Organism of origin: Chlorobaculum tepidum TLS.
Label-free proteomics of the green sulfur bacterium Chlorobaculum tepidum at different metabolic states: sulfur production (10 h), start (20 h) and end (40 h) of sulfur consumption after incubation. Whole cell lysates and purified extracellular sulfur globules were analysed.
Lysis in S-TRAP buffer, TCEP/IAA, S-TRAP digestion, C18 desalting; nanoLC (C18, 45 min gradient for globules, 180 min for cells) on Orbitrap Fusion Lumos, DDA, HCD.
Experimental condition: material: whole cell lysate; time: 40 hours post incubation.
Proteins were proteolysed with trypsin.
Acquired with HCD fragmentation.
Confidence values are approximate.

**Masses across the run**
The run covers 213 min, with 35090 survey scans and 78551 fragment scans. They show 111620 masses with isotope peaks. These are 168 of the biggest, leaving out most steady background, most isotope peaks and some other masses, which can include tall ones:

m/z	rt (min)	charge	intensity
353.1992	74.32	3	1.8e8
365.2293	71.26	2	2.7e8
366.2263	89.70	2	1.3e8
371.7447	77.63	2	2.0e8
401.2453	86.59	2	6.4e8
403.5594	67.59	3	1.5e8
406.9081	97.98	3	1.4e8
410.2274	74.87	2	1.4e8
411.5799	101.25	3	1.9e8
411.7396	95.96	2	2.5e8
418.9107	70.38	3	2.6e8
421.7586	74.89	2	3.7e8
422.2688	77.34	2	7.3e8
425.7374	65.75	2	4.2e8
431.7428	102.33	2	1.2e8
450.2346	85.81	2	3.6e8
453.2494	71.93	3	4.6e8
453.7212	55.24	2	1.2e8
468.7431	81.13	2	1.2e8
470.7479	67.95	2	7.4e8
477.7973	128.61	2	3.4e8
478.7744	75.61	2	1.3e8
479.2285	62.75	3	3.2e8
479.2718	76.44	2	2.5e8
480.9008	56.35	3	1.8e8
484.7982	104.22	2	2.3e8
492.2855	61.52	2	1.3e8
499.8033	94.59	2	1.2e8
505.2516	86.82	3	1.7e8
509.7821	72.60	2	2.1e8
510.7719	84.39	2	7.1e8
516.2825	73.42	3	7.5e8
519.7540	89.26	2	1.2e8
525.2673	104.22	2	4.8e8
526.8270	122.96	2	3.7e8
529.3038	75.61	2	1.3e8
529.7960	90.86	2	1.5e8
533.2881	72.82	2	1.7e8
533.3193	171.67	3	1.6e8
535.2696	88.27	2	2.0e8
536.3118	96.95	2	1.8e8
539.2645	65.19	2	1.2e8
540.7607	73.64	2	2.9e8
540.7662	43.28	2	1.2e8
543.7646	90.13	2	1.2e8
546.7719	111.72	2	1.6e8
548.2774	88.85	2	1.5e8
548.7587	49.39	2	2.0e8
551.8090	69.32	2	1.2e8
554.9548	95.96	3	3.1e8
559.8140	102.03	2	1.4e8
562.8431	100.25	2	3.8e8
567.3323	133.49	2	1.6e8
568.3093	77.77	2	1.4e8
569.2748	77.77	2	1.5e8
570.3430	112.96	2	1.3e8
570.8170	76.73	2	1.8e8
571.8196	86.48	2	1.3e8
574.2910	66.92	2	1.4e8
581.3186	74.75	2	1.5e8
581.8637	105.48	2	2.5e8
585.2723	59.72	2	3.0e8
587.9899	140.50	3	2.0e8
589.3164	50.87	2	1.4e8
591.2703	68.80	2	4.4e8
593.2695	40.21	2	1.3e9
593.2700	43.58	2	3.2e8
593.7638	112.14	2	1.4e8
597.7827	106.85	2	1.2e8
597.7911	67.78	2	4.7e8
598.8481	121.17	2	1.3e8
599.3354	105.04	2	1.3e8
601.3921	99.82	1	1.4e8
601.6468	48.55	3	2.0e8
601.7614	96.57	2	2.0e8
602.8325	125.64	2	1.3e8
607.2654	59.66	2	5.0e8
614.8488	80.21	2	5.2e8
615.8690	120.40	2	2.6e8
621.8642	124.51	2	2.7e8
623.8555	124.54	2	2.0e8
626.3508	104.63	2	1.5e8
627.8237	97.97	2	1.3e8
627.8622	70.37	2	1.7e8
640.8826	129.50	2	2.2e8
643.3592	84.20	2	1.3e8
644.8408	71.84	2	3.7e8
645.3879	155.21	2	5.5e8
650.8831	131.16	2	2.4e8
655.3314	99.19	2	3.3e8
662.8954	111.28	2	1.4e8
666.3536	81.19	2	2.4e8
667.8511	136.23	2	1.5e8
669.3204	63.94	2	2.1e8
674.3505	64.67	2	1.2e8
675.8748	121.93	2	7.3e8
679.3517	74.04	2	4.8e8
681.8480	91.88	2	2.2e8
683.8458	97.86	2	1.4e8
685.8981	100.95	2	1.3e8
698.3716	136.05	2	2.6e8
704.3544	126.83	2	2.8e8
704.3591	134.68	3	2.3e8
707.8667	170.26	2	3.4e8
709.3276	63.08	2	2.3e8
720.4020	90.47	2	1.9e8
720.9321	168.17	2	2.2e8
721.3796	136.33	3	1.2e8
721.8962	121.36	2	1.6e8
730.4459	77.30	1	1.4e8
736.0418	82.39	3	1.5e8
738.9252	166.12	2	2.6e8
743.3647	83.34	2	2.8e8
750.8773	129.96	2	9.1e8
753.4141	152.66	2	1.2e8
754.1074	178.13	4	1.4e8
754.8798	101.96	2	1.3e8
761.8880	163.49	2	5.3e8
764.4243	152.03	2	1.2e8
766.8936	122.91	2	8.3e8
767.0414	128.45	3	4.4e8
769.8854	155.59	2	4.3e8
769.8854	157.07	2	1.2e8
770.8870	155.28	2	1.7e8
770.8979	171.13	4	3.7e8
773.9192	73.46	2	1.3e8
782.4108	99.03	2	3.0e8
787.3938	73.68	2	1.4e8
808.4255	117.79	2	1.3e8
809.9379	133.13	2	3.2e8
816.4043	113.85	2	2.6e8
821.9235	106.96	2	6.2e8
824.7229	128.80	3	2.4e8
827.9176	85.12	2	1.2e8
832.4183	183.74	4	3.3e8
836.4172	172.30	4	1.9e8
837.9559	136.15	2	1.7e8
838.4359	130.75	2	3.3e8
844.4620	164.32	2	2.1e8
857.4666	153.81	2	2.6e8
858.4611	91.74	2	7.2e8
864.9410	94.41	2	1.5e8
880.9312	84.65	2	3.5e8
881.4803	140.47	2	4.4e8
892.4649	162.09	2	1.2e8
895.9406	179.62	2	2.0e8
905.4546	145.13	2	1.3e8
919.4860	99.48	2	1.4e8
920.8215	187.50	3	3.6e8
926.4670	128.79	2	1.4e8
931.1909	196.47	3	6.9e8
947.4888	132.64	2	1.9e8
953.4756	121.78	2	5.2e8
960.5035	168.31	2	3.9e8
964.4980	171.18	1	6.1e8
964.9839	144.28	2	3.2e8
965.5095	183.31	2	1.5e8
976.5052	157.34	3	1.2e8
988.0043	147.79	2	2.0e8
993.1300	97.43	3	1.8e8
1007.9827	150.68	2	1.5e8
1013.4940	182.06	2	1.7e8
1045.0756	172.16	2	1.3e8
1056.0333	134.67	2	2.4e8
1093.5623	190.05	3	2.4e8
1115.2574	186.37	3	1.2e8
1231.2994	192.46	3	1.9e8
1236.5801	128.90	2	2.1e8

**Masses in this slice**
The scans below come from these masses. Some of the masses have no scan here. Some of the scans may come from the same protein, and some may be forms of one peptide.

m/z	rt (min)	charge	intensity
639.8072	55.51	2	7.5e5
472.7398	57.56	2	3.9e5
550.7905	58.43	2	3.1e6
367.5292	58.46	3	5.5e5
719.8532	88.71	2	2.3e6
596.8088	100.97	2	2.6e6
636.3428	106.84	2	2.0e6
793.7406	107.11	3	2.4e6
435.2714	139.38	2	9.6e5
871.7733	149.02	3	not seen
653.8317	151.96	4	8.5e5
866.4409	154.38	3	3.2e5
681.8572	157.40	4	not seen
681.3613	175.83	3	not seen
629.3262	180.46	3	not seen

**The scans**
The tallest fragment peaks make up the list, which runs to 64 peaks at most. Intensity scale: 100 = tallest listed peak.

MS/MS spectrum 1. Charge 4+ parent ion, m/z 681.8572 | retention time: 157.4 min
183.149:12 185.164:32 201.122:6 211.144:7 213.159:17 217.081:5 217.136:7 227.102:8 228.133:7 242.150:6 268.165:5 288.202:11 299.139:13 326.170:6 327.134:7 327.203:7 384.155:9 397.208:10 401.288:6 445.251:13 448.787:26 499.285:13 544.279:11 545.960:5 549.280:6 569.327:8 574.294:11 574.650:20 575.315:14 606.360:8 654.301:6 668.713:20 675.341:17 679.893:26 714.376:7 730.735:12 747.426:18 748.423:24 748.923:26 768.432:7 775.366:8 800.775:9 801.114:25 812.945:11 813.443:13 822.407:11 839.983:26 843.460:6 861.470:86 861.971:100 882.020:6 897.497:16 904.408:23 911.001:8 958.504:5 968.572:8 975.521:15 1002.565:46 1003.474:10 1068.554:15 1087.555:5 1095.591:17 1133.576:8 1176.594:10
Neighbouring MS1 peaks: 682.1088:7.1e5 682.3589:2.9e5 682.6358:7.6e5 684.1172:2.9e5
Peptide matches:
* KMLSEGEEVPEHFSRPEVLEILR, probability 99%
From: Sulfate adenylyltransferase (sat, Q8KE30)
Identified fragments:
y2: 288.202
EVP internal: 326.170
y3: 401.288
y12³⁺: 499.285
y14³⁺: 574.650
y10²⁺: 606.360
y11²⁺: 679.893
y12²⁺: 748.423
y12²⁺ M+1: 748.923
b7: 775.366
y13²⁺: 812.945
y13²⁺ M+1: 813.443
y14²⁺: 861.470
y14²⁺ M+1: 861.971
b8: 904.408
y15²⁺: 911.001
y8: 968.572
y16²⁺: 975.521
b9: 1003.474
y18²⁺: 1068.554
y20²⁺: 1176.594

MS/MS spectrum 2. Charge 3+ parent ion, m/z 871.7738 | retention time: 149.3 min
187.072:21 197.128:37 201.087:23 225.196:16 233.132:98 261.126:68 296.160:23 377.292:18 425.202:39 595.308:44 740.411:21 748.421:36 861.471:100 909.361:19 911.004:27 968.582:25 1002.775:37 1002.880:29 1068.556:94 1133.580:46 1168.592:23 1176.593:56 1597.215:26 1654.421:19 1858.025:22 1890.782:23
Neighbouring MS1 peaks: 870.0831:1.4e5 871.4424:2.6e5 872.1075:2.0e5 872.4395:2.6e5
Peptide matches:
* M[Oxidation]LSEGEEVPEHFSRPEVLEILR isolated at M+1, probability 90%
From: Sulfate adenylyltransferase (sat, Q8KE30)
Identified fragments:
EG internal: 187.072
b2-CH4SO: 197.128
a2: 233.132
b2: 261.126
y12²⁺: 748.421
y14²⁺: 861.471
y15²⁺: 911.004
y8: 968.582
y18²⁺: 1068.556
y20²⁺: 1176.593

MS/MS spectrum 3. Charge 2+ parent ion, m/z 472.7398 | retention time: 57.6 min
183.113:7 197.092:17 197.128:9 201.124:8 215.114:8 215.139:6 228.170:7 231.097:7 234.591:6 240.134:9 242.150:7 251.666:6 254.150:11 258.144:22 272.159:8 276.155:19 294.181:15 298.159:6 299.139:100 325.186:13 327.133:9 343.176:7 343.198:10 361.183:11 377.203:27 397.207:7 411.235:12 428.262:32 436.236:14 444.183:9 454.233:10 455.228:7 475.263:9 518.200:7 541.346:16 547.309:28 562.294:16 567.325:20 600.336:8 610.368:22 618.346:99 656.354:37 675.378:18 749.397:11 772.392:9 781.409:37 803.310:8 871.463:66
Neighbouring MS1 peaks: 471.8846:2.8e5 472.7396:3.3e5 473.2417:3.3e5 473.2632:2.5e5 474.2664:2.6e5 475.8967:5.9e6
Peptide matches:
* YYAGLTEK, probability 99%
From: Sulfate adenylyltransferase (sat, Q8KE30)
Identified fragments:
LT-H2O internal: 197.128
LT internal: 215.139
TE internal: 231.097
AGL internal: 242.150
GLT-H2O internal: 254.150
y2-H2O: 258.144
GLT internal: 272.159
y2: 276.155
a2: 299.139
b2: 327.133
AGLT internal: 343.198
y3: 377.203
y5: 547.309
y6-H2O: 600.336
y6: 618.346
y7: 781.409

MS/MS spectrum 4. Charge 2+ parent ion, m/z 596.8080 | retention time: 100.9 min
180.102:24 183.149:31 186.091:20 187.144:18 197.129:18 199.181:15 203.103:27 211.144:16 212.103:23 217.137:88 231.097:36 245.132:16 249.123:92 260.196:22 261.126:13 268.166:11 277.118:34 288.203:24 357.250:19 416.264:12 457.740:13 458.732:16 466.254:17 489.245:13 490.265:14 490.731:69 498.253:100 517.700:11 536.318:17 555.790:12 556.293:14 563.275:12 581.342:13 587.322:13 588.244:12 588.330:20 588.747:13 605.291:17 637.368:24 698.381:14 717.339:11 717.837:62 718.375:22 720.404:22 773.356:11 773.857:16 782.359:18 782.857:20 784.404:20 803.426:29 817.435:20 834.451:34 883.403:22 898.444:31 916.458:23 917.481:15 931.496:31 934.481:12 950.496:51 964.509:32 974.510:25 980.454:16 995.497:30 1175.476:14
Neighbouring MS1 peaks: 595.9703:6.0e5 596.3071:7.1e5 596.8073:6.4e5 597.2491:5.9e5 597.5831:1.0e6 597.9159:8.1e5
Peptide matches: not identified

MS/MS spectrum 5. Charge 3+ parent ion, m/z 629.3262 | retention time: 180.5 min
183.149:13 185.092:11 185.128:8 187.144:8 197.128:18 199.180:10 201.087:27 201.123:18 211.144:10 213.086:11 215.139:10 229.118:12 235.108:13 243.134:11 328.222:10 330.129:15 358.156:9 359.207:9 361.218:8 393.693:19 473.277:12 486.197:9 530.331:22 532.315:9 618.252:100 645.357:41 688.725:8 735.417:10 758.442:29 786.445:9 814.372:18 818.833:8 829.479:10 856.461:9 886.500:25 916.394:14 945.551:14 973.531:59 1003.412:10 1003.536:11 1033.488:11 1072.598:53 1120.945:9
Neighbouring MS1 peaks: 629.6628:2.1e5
Peptide matches:
* DPFSGNPVVSGALDELLR, probability 99%
From: Iron compound ABC transporter, ATP-binding protein (CT0943, Q8KDV1)
Identified fragments:
a2: 185.092
AL internal: 185.128
PV internal: 197.128
LD-CO internal: 201.123
b2: 213.086
EL-CO internal: 215.139
LD internal: 229.118
FS internal: 235.108
EL internal: 243.134
b5-H2O: 486.197
y4: 530.331
b6: 618.252
y5: 645.357
y6: 758.442
b8: 814.372
y7: 829.479
y8: 886.500
y9: 973.531
y10: 1072.598

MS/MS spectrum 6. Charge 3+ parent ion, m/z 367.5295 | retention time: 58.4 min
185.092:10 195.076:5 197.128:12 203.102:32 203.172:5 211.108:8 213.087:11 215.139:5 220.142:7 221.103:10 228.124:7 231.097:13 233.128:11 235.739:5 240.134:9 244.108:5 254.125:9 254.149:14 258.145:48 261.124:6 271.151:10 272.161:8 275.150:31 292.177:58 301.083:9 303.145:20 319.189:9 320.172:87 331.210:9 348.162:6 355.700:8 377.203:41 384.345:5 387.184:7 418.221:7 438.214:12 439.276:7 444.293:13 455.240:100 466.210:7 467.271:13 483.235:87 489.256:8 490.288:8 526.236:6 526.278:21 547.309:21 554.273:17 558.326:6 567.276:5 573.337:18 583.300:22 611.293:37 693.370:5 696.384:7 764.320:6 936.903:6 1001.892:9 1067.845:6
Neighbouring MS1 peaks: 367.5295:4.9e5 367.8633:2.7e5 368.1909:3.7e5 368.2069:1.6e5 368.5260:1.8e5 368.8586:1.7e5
Against scan 3, the neutral mass is about 156.10 Da heavier. Shared peaks include scan 3's y3 and y5. Moved by the same mass: scan 3's b2 to 483.235 (b3 here).
Peptide matches:
* RYYAGLTEK, probability 99%
From: Sulfate adenylyltransferase (sat, Q8KE30)
Identified fragments:
LT-H2O internal: 197.128
TE-CO internal: 203.102
TE-H2O internal: 213.087
LT internal: 215.139
TE internal: 231.097
GLT-H2O internal: 254.149
y2-H2O: 258.145
GLT internal: 272.161
a2: 292.177
b2-NH3: 303.145
b2: 320.172
y3: 377.203
a3: 455.240
b3-NH3: 466.210
b3: 483.235
y4: 490.288
a4: 526.278
y5: 547.309
b4: 554.273
a5: 583.300
b5: 611.293

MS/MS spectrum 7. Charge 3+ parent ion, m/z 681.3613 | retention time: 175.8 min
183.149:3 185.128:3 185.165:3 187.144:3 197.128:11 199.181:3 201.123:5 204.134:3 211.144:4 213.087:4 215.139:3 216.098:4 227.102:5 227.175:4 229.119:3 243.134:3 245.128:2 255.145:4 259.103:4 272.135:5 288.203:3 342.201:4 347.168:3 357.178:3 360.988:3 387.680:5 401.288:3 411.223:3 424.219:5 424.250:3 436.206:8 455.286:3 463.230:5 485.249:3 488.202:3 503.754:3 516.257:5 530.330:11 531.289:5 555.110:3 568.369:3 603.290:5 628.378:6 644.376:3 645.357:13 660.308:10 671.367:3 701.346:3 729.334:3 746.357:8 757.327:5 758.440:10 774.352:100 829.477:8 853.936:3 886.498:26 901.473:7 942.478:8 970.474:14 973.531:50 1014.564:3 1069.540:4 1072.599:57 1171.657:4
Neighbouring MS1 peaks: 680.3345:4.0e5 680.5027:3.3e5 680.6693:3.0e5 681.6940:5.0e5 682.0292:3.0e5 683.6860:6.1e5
Compared with scan 5, the neutral mass is about 156.11 Da heavier. Recurring here: that scan's y4, y5, y6, y7, y8, y9 and y10. Shifted by that mass: that scan's b6 to 774.352 (b7 here), b8 to 970.474 (b9 here).
Peptide matches:
* RDPFSGNPVVSGALDELLR, probability 99%
From: Iron compound ABC transporter, ATP-binding protein (CT0943, Q8KDV1)
Identified fragments:
AL internal: 185.128
PV internal: 197.128
LL-CO internal: 199.181
LD-CO internal: 201.123
DP internal: 213.087
EL-CO internal: 215.139
SGA internal: 216.098
LL internal: 227.175
LD internal: 229.119
EL internal: 243.134
PF internal: 245.128
SGN internal: 259.103
b2: 272.135
y2: 288.203
GALD internal: 357.178
b7²⁺: 387.680
y3: 401.288
b8²⁺: 436.206
b4: 516.257
y4: 530.330
b5: 603.290
y5: 645.357
b6: 660.308
a7: 746.357
b7-NH3: 757.327
y6: 758.440
b7: 774.352
y7: 829.477
y8: 886.498
a9: 942.478
b9: 970.474
y9: 973.531
b10: 1069.540
y10: 1072.599
y11: 1171.657

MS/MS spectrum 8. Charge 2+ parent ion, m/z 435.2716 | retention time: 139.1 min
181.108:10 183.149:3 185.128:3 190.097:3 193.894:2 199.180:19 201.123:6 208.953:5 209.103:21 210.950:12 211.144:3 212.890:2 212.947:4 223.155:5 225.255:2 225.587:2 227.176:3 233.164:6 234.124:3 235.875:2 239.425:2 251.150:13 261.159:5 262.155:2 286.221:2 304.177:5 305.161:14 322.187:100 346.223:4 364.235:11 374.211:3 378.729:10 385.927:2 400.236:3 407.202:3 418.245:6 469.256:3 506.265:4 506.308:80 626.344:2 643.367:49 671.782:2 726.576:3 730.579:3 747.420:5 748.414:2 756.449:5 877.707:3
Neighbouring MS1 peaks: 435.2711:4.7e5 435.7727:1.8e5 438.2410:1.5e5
Peptide matches:
* LLHALFR, probability 90%
From: Sulfate adenylyltransferase (sat, Q8KE30)
Identified fragments:
HA-CO internal: 181.108
AL internal: 185.128
a2: 199.180
HA internal: 209.103
LH-CO internal: 223.155
b2: 227.176
LF-CO internal: 233.164
LH internal: 251.150
LF internal: 261.159
y2-H2O: 304.177
y2-NH3: 305.161
y2: 322.187
b3-H2O: 346.223
b3: 364.235
y6²⁺: 378.729
y3-NH3: 418.245
HALF internal: 469.256
y4: 506.308
y5-NH3: 626.344
y5: 643.367
y6: 756.449

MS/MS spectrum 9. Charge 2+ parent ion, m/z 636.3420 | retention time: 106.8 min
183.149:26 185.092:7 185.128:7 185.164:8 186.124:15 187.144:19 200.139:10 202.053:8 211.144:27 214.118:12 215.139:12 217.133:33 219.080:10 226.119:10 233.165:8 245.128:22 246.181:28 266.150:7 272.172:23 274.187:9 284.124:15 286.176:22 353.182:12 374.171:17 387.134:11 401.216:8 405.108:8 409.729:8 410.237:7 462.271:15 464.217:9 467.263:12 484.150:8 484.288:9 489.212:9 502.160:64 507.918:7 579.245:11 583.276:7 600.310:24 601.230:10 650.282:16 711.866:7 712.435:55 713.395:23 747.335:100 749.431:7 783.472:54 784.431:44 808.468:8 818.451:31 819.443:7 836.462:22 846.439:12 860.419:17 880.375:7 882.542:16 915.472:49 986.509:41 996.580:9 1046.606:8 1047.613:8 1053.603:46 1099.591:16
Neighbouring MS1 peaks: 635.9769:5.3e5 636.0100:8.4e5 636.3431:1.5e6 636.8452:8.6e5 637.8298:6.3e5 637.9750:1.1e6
Peptide matches:
* TALAMALAQEPR, probability 99%
From: Iron compound ABC transporter, ATP-binding protein (CT0943, Q8KDV1)
Identified fragments:
y2: 272.172
b3: 286.176
y3: 401.216
y5: 600.310
y6: 713.395
y7: 784.431
y8: 915.472
y9: 986.509
y10: 1099.591

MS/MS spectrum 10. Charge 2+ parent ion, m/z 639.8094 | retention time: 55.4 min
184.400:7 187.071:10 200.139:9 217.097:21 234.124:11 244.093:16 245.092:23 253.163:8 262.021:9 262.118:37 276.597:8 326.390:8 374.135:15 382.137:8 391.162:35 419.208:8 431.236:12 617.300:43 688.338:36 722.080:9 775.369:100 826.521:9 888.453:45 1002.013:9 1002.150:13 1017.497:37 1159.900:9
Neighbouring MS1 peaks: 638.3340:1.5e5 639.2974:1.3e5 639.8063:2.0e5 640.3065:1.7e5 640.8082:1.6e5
Peptide matches:
* FNELSAGEQQR, probability 99%
From: Iron compound ABC transporter, ATP-binding protein (CT0943, Q8KDV1)
Identified fragments:
GE internal: 187.071
a2: 234.124
NE internal: 244.093
b2-NH3: 245.092
b2: 262.118
b3-NH3: 374.135
b3: 391.162
y3: 431.236
y5: 617.300
y6: 688.338
y7: 775.369
y8: 888.453
y9: 1017.497

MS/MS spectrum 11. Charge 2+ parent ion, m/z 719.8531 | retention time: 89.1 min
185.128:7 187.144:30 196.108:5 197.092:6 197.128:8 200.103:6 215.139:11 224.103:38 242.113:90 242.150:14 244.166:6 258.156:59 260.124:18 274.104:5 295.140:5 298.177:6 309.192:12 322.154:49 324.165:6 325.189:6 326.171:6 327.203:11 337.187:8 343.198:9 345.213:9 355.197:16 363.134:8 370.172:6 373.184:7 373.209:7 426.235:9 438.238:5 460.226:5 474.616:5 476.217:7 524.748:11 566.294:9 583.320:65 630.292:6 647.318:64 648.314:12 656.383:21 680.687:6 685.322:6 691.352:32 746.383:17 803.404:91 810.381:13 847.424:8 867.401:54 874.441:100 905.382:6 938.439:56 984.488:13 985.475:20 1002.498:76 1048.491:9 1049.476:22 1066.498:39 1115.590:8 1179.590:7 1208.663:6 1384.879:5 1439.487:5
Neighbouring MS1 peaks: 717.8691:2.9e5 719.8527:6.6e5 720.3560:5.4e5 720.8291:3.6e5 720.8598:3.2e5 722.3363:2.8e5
Peptide matches:
* GTTIQAGYPLDM[Oxidation]R, probability 99%
From: Sulfate adenylyltransferase (sat, Q8KE30)
Identified fragments:
b3-H2O: 242.113
y2-CH4SO: 258.156
b3: 260.124
y2: 322.154
TIQ-H2O internal: 325.189
PLD internal: 326.171
TIQ internal: 343.198
a4: 345.213
b4-H2O: 355.197
y3-CH4SO: 373.184
b4: 373.209
y9-H2O²⁺: 524.748
y5-CH4SO: 583.320
y5-NH3: 630.292
y5: 647.318
y6-CH4SO: 746.383
y7-CH4SO: 803.404
y6: 810.381
y7: 867.401
y8-CH4SO: 874.441
y8: 938.439
y9-CH4SO: 1002.498
y9-H2O: 1048.491
y9-NH3: 1049.476
y9: 1066.498
y10-CH4SO: 1115.590
y10: 1179.590

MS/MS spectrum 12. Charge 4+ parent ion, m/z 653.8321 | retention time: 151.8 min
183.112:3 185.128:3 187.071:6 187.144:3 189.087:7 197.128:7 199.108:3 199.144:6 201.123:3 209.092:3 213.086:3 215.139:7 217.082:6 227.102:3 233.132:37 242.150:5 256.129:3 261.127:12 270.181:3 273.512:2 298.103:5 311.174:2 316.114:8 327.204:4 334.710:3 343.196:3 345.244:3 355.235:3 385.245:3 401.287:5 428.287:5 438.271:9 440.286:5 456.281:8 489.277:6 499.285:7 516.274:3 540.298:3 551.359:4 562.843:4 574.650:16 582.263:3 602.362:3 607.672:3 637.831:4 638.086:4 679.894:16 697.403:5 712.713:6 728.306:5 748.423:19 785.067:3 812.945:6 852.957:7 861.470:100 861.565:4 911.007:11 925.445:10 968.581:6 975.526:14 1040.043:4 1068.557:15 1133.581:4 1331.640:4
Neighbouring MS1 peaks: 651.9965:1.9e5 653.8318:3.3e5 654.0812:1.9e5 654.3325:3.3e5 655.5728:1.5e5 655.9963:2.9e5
Relative to scan 1, this peptide measures about 112.10 Da lighter. Shared peaks include that scan's y12²⁺, y12³⁺, y13²⁺, y14²⁺, y14³⁺, y15²⁺, y16²⁺ and y18²⁺.
Peptide matches:
* M[Oxidation]LSEGEEVPEHFSRPEVLEILR, probability 99%
From: Sulfate adenylyltransferase (sat, Q8KE30)
Identified fragments:
LS-H2O internal: 183.112
EG internal: 187.071
SE-CO internal: 189.087
b2-CH4SO: 197.128
PE-CO internal: 199.108
LS internal: 201.123
PE-H2O internal: 209.092
SE internal: 217.082
PE internal: 227.102
a2: 233.132
b2: 261.127
EGE-H2O internal: 298.103
EGE internal: 316.114
y3: 401.287
y12³⁺: 499.285
y9²⁺: 562.843
y14³⁺: 574.650
y15³⁺: 607.672
p-CH4SO⁴⁺: 637.831
p-CH4SO⁴⁺ M+1: 638.086
y11²⁺: 679.894
y18³⁺: 712.713
b7-CH4SO: 728.306
y12²⁺: 748.423
y13²⁺: 812.945
y14-NH3²⁺: 852.957
y14²⁺: 861.470
y15²⁺: 911.007
y8: 968.581
y16²⁺: 975.526
y17²⁺: 1040.043
y18²⁺: 1068.557

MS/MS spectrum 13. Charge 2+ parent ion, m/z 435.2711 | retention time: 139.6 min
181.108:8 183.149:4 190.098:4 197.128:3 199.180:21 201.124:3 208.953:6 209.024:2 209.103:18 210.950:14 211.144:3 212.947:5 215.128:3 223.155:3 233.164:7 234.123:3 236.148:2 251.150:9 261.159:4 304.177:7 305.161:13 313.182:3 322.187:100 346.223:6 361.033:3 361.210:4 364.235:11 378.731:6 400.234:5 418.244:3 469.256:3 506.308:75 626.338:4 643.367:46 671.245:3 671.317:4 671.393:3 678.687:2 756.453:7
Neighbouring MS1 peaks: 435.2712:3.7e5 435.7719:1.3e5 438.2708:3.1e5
The same precursor as scan 8. Recurring here: scan 8's b3, y2, y4, y5, y6 and y6²⁺.
Peptide matches:
* LLHALFR, probability 95%
From: Sulfate adenylyltransferase (sat, Q8KE30)
Identified fragments:
HA-CO internal: 181.108
a2: 199.180
HA internal: 209.103
LH-CO internal: 223.155
LF-CO internal: 233.164
LH internal: 251.150
LF internal: 261.159
y2-H2O: 304.177
y2-NH3: 305.161
y2: 322.187
b3-H2O: 346.223
b3: 364.235
y6²⁺: 378.731
y3-NH3: 418.244
HALF internal: 469.256
y4: 506.308
y5-NH3: 626.338
y5: 643.367
y6: 756.453

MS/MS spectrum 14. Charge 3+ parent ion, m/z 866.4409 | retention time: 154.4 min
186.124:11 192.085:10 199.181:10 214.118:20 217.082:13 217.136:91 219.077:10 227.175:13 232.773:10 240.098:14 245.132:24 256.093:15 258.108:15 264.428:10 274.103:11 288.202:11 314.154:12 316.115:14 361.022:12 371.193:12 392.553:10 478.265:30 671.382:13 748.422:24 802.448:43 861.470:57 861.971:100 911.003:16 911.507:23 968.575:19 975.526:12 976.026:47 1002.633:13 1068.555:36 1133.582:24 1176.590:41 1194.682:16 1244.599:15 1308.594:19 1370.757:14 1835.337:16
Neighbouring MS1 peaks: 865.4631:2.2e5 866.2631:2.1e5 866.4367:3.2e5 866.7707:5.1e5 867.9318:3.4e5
Peptide matches:
* MLSEGEEVPEHFSRPEVLEILR isolated at M+1, probability 90%
From: Sulfate adenylyltransferase (sat, Q8KE30)
Identified fragments:
IL-CO internal: 199.181
SE internal: 217.082
a2: 217.136
IL internal: 227.175
b2: 245.132
SEG-H2O internal: 256.093
SEG internal: 274.103
y2: 288.202
b3-H2O: 314.154
EGE internal: 316.115
y11-NH3²⁺: 671.382
y12²⁺: 748.422
y14²⁺: 861.470
y14²⁺ M+1: 861.971
y15²⁺: 911.003
y15²⁺ M+1: 911.507
y8: 968.575
y16²⁺: 975.526
y16²⁺ M+1: 976.026
y18²⁺: 1068.555
y20²⁺: 1176.590
y10-NH3: 1194.682

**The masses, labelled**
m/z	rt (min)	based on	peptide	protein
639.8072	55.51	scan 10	FNELSAGEQQR	Iron compound ABC transporter, ATP-binding protein (Q8KDV1)
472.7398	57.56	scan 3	YYAGLTEK	sat
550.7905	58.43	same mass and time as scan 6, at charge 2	RYYAGLTEK	sat
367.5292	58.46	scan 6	RYYAGLTEK	sat
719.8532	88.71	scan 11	GTTIQAGYPLDM[Oxidation]R	sat
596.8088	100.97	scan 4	not assigned	-
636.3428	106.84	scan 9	TALAMALAQEPR	Iron compound ABC transporter, ATP-binding protein (Q8KDV1)
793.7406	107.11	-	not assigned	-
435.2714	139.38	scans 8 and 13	LLHALFR	sat
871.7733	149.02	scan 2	M[Oxidation]LSEGEEVPEHFSRPEVLEILR isolated at M+1	sat
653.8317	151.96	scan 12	M[Oxidation]LSEGEEVPEHFSRPEVLEILR	sat
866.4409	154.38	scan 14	MLSEGEEVPEHFSRPEVLEILR isolated at M+1	sat
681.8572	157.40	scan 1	KMLSEGEEVPEHFSRPEVLEILR	sat
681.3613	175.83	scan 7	RDPFSGNPVVSGALDELLR	Iron compound ABC transporter, ATP-binding protein (Q8KDV1)
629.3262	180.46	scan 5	DPFSGNPVVSGALDELLR	Iron compound ABC transporter, ATP-binding protein (Q8KDV1)

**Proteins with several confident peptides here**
- Scans 1, 2, 3, 6, 8, 11, 12, 13 and 14: 6 peptides of Sulfate adenylyltransferase (sat, Q8KE30). These scans cover residues 255-267, 275-281 and 361-392 of its 404 residues.
- Scans 5, 7, 9 and 10: 4 peptides of Iron compound ABC transporter, ATP-binding protein (CT0943, Q8KDV1). These scans cover residues 144-166 and 252-270 of its 429 residues.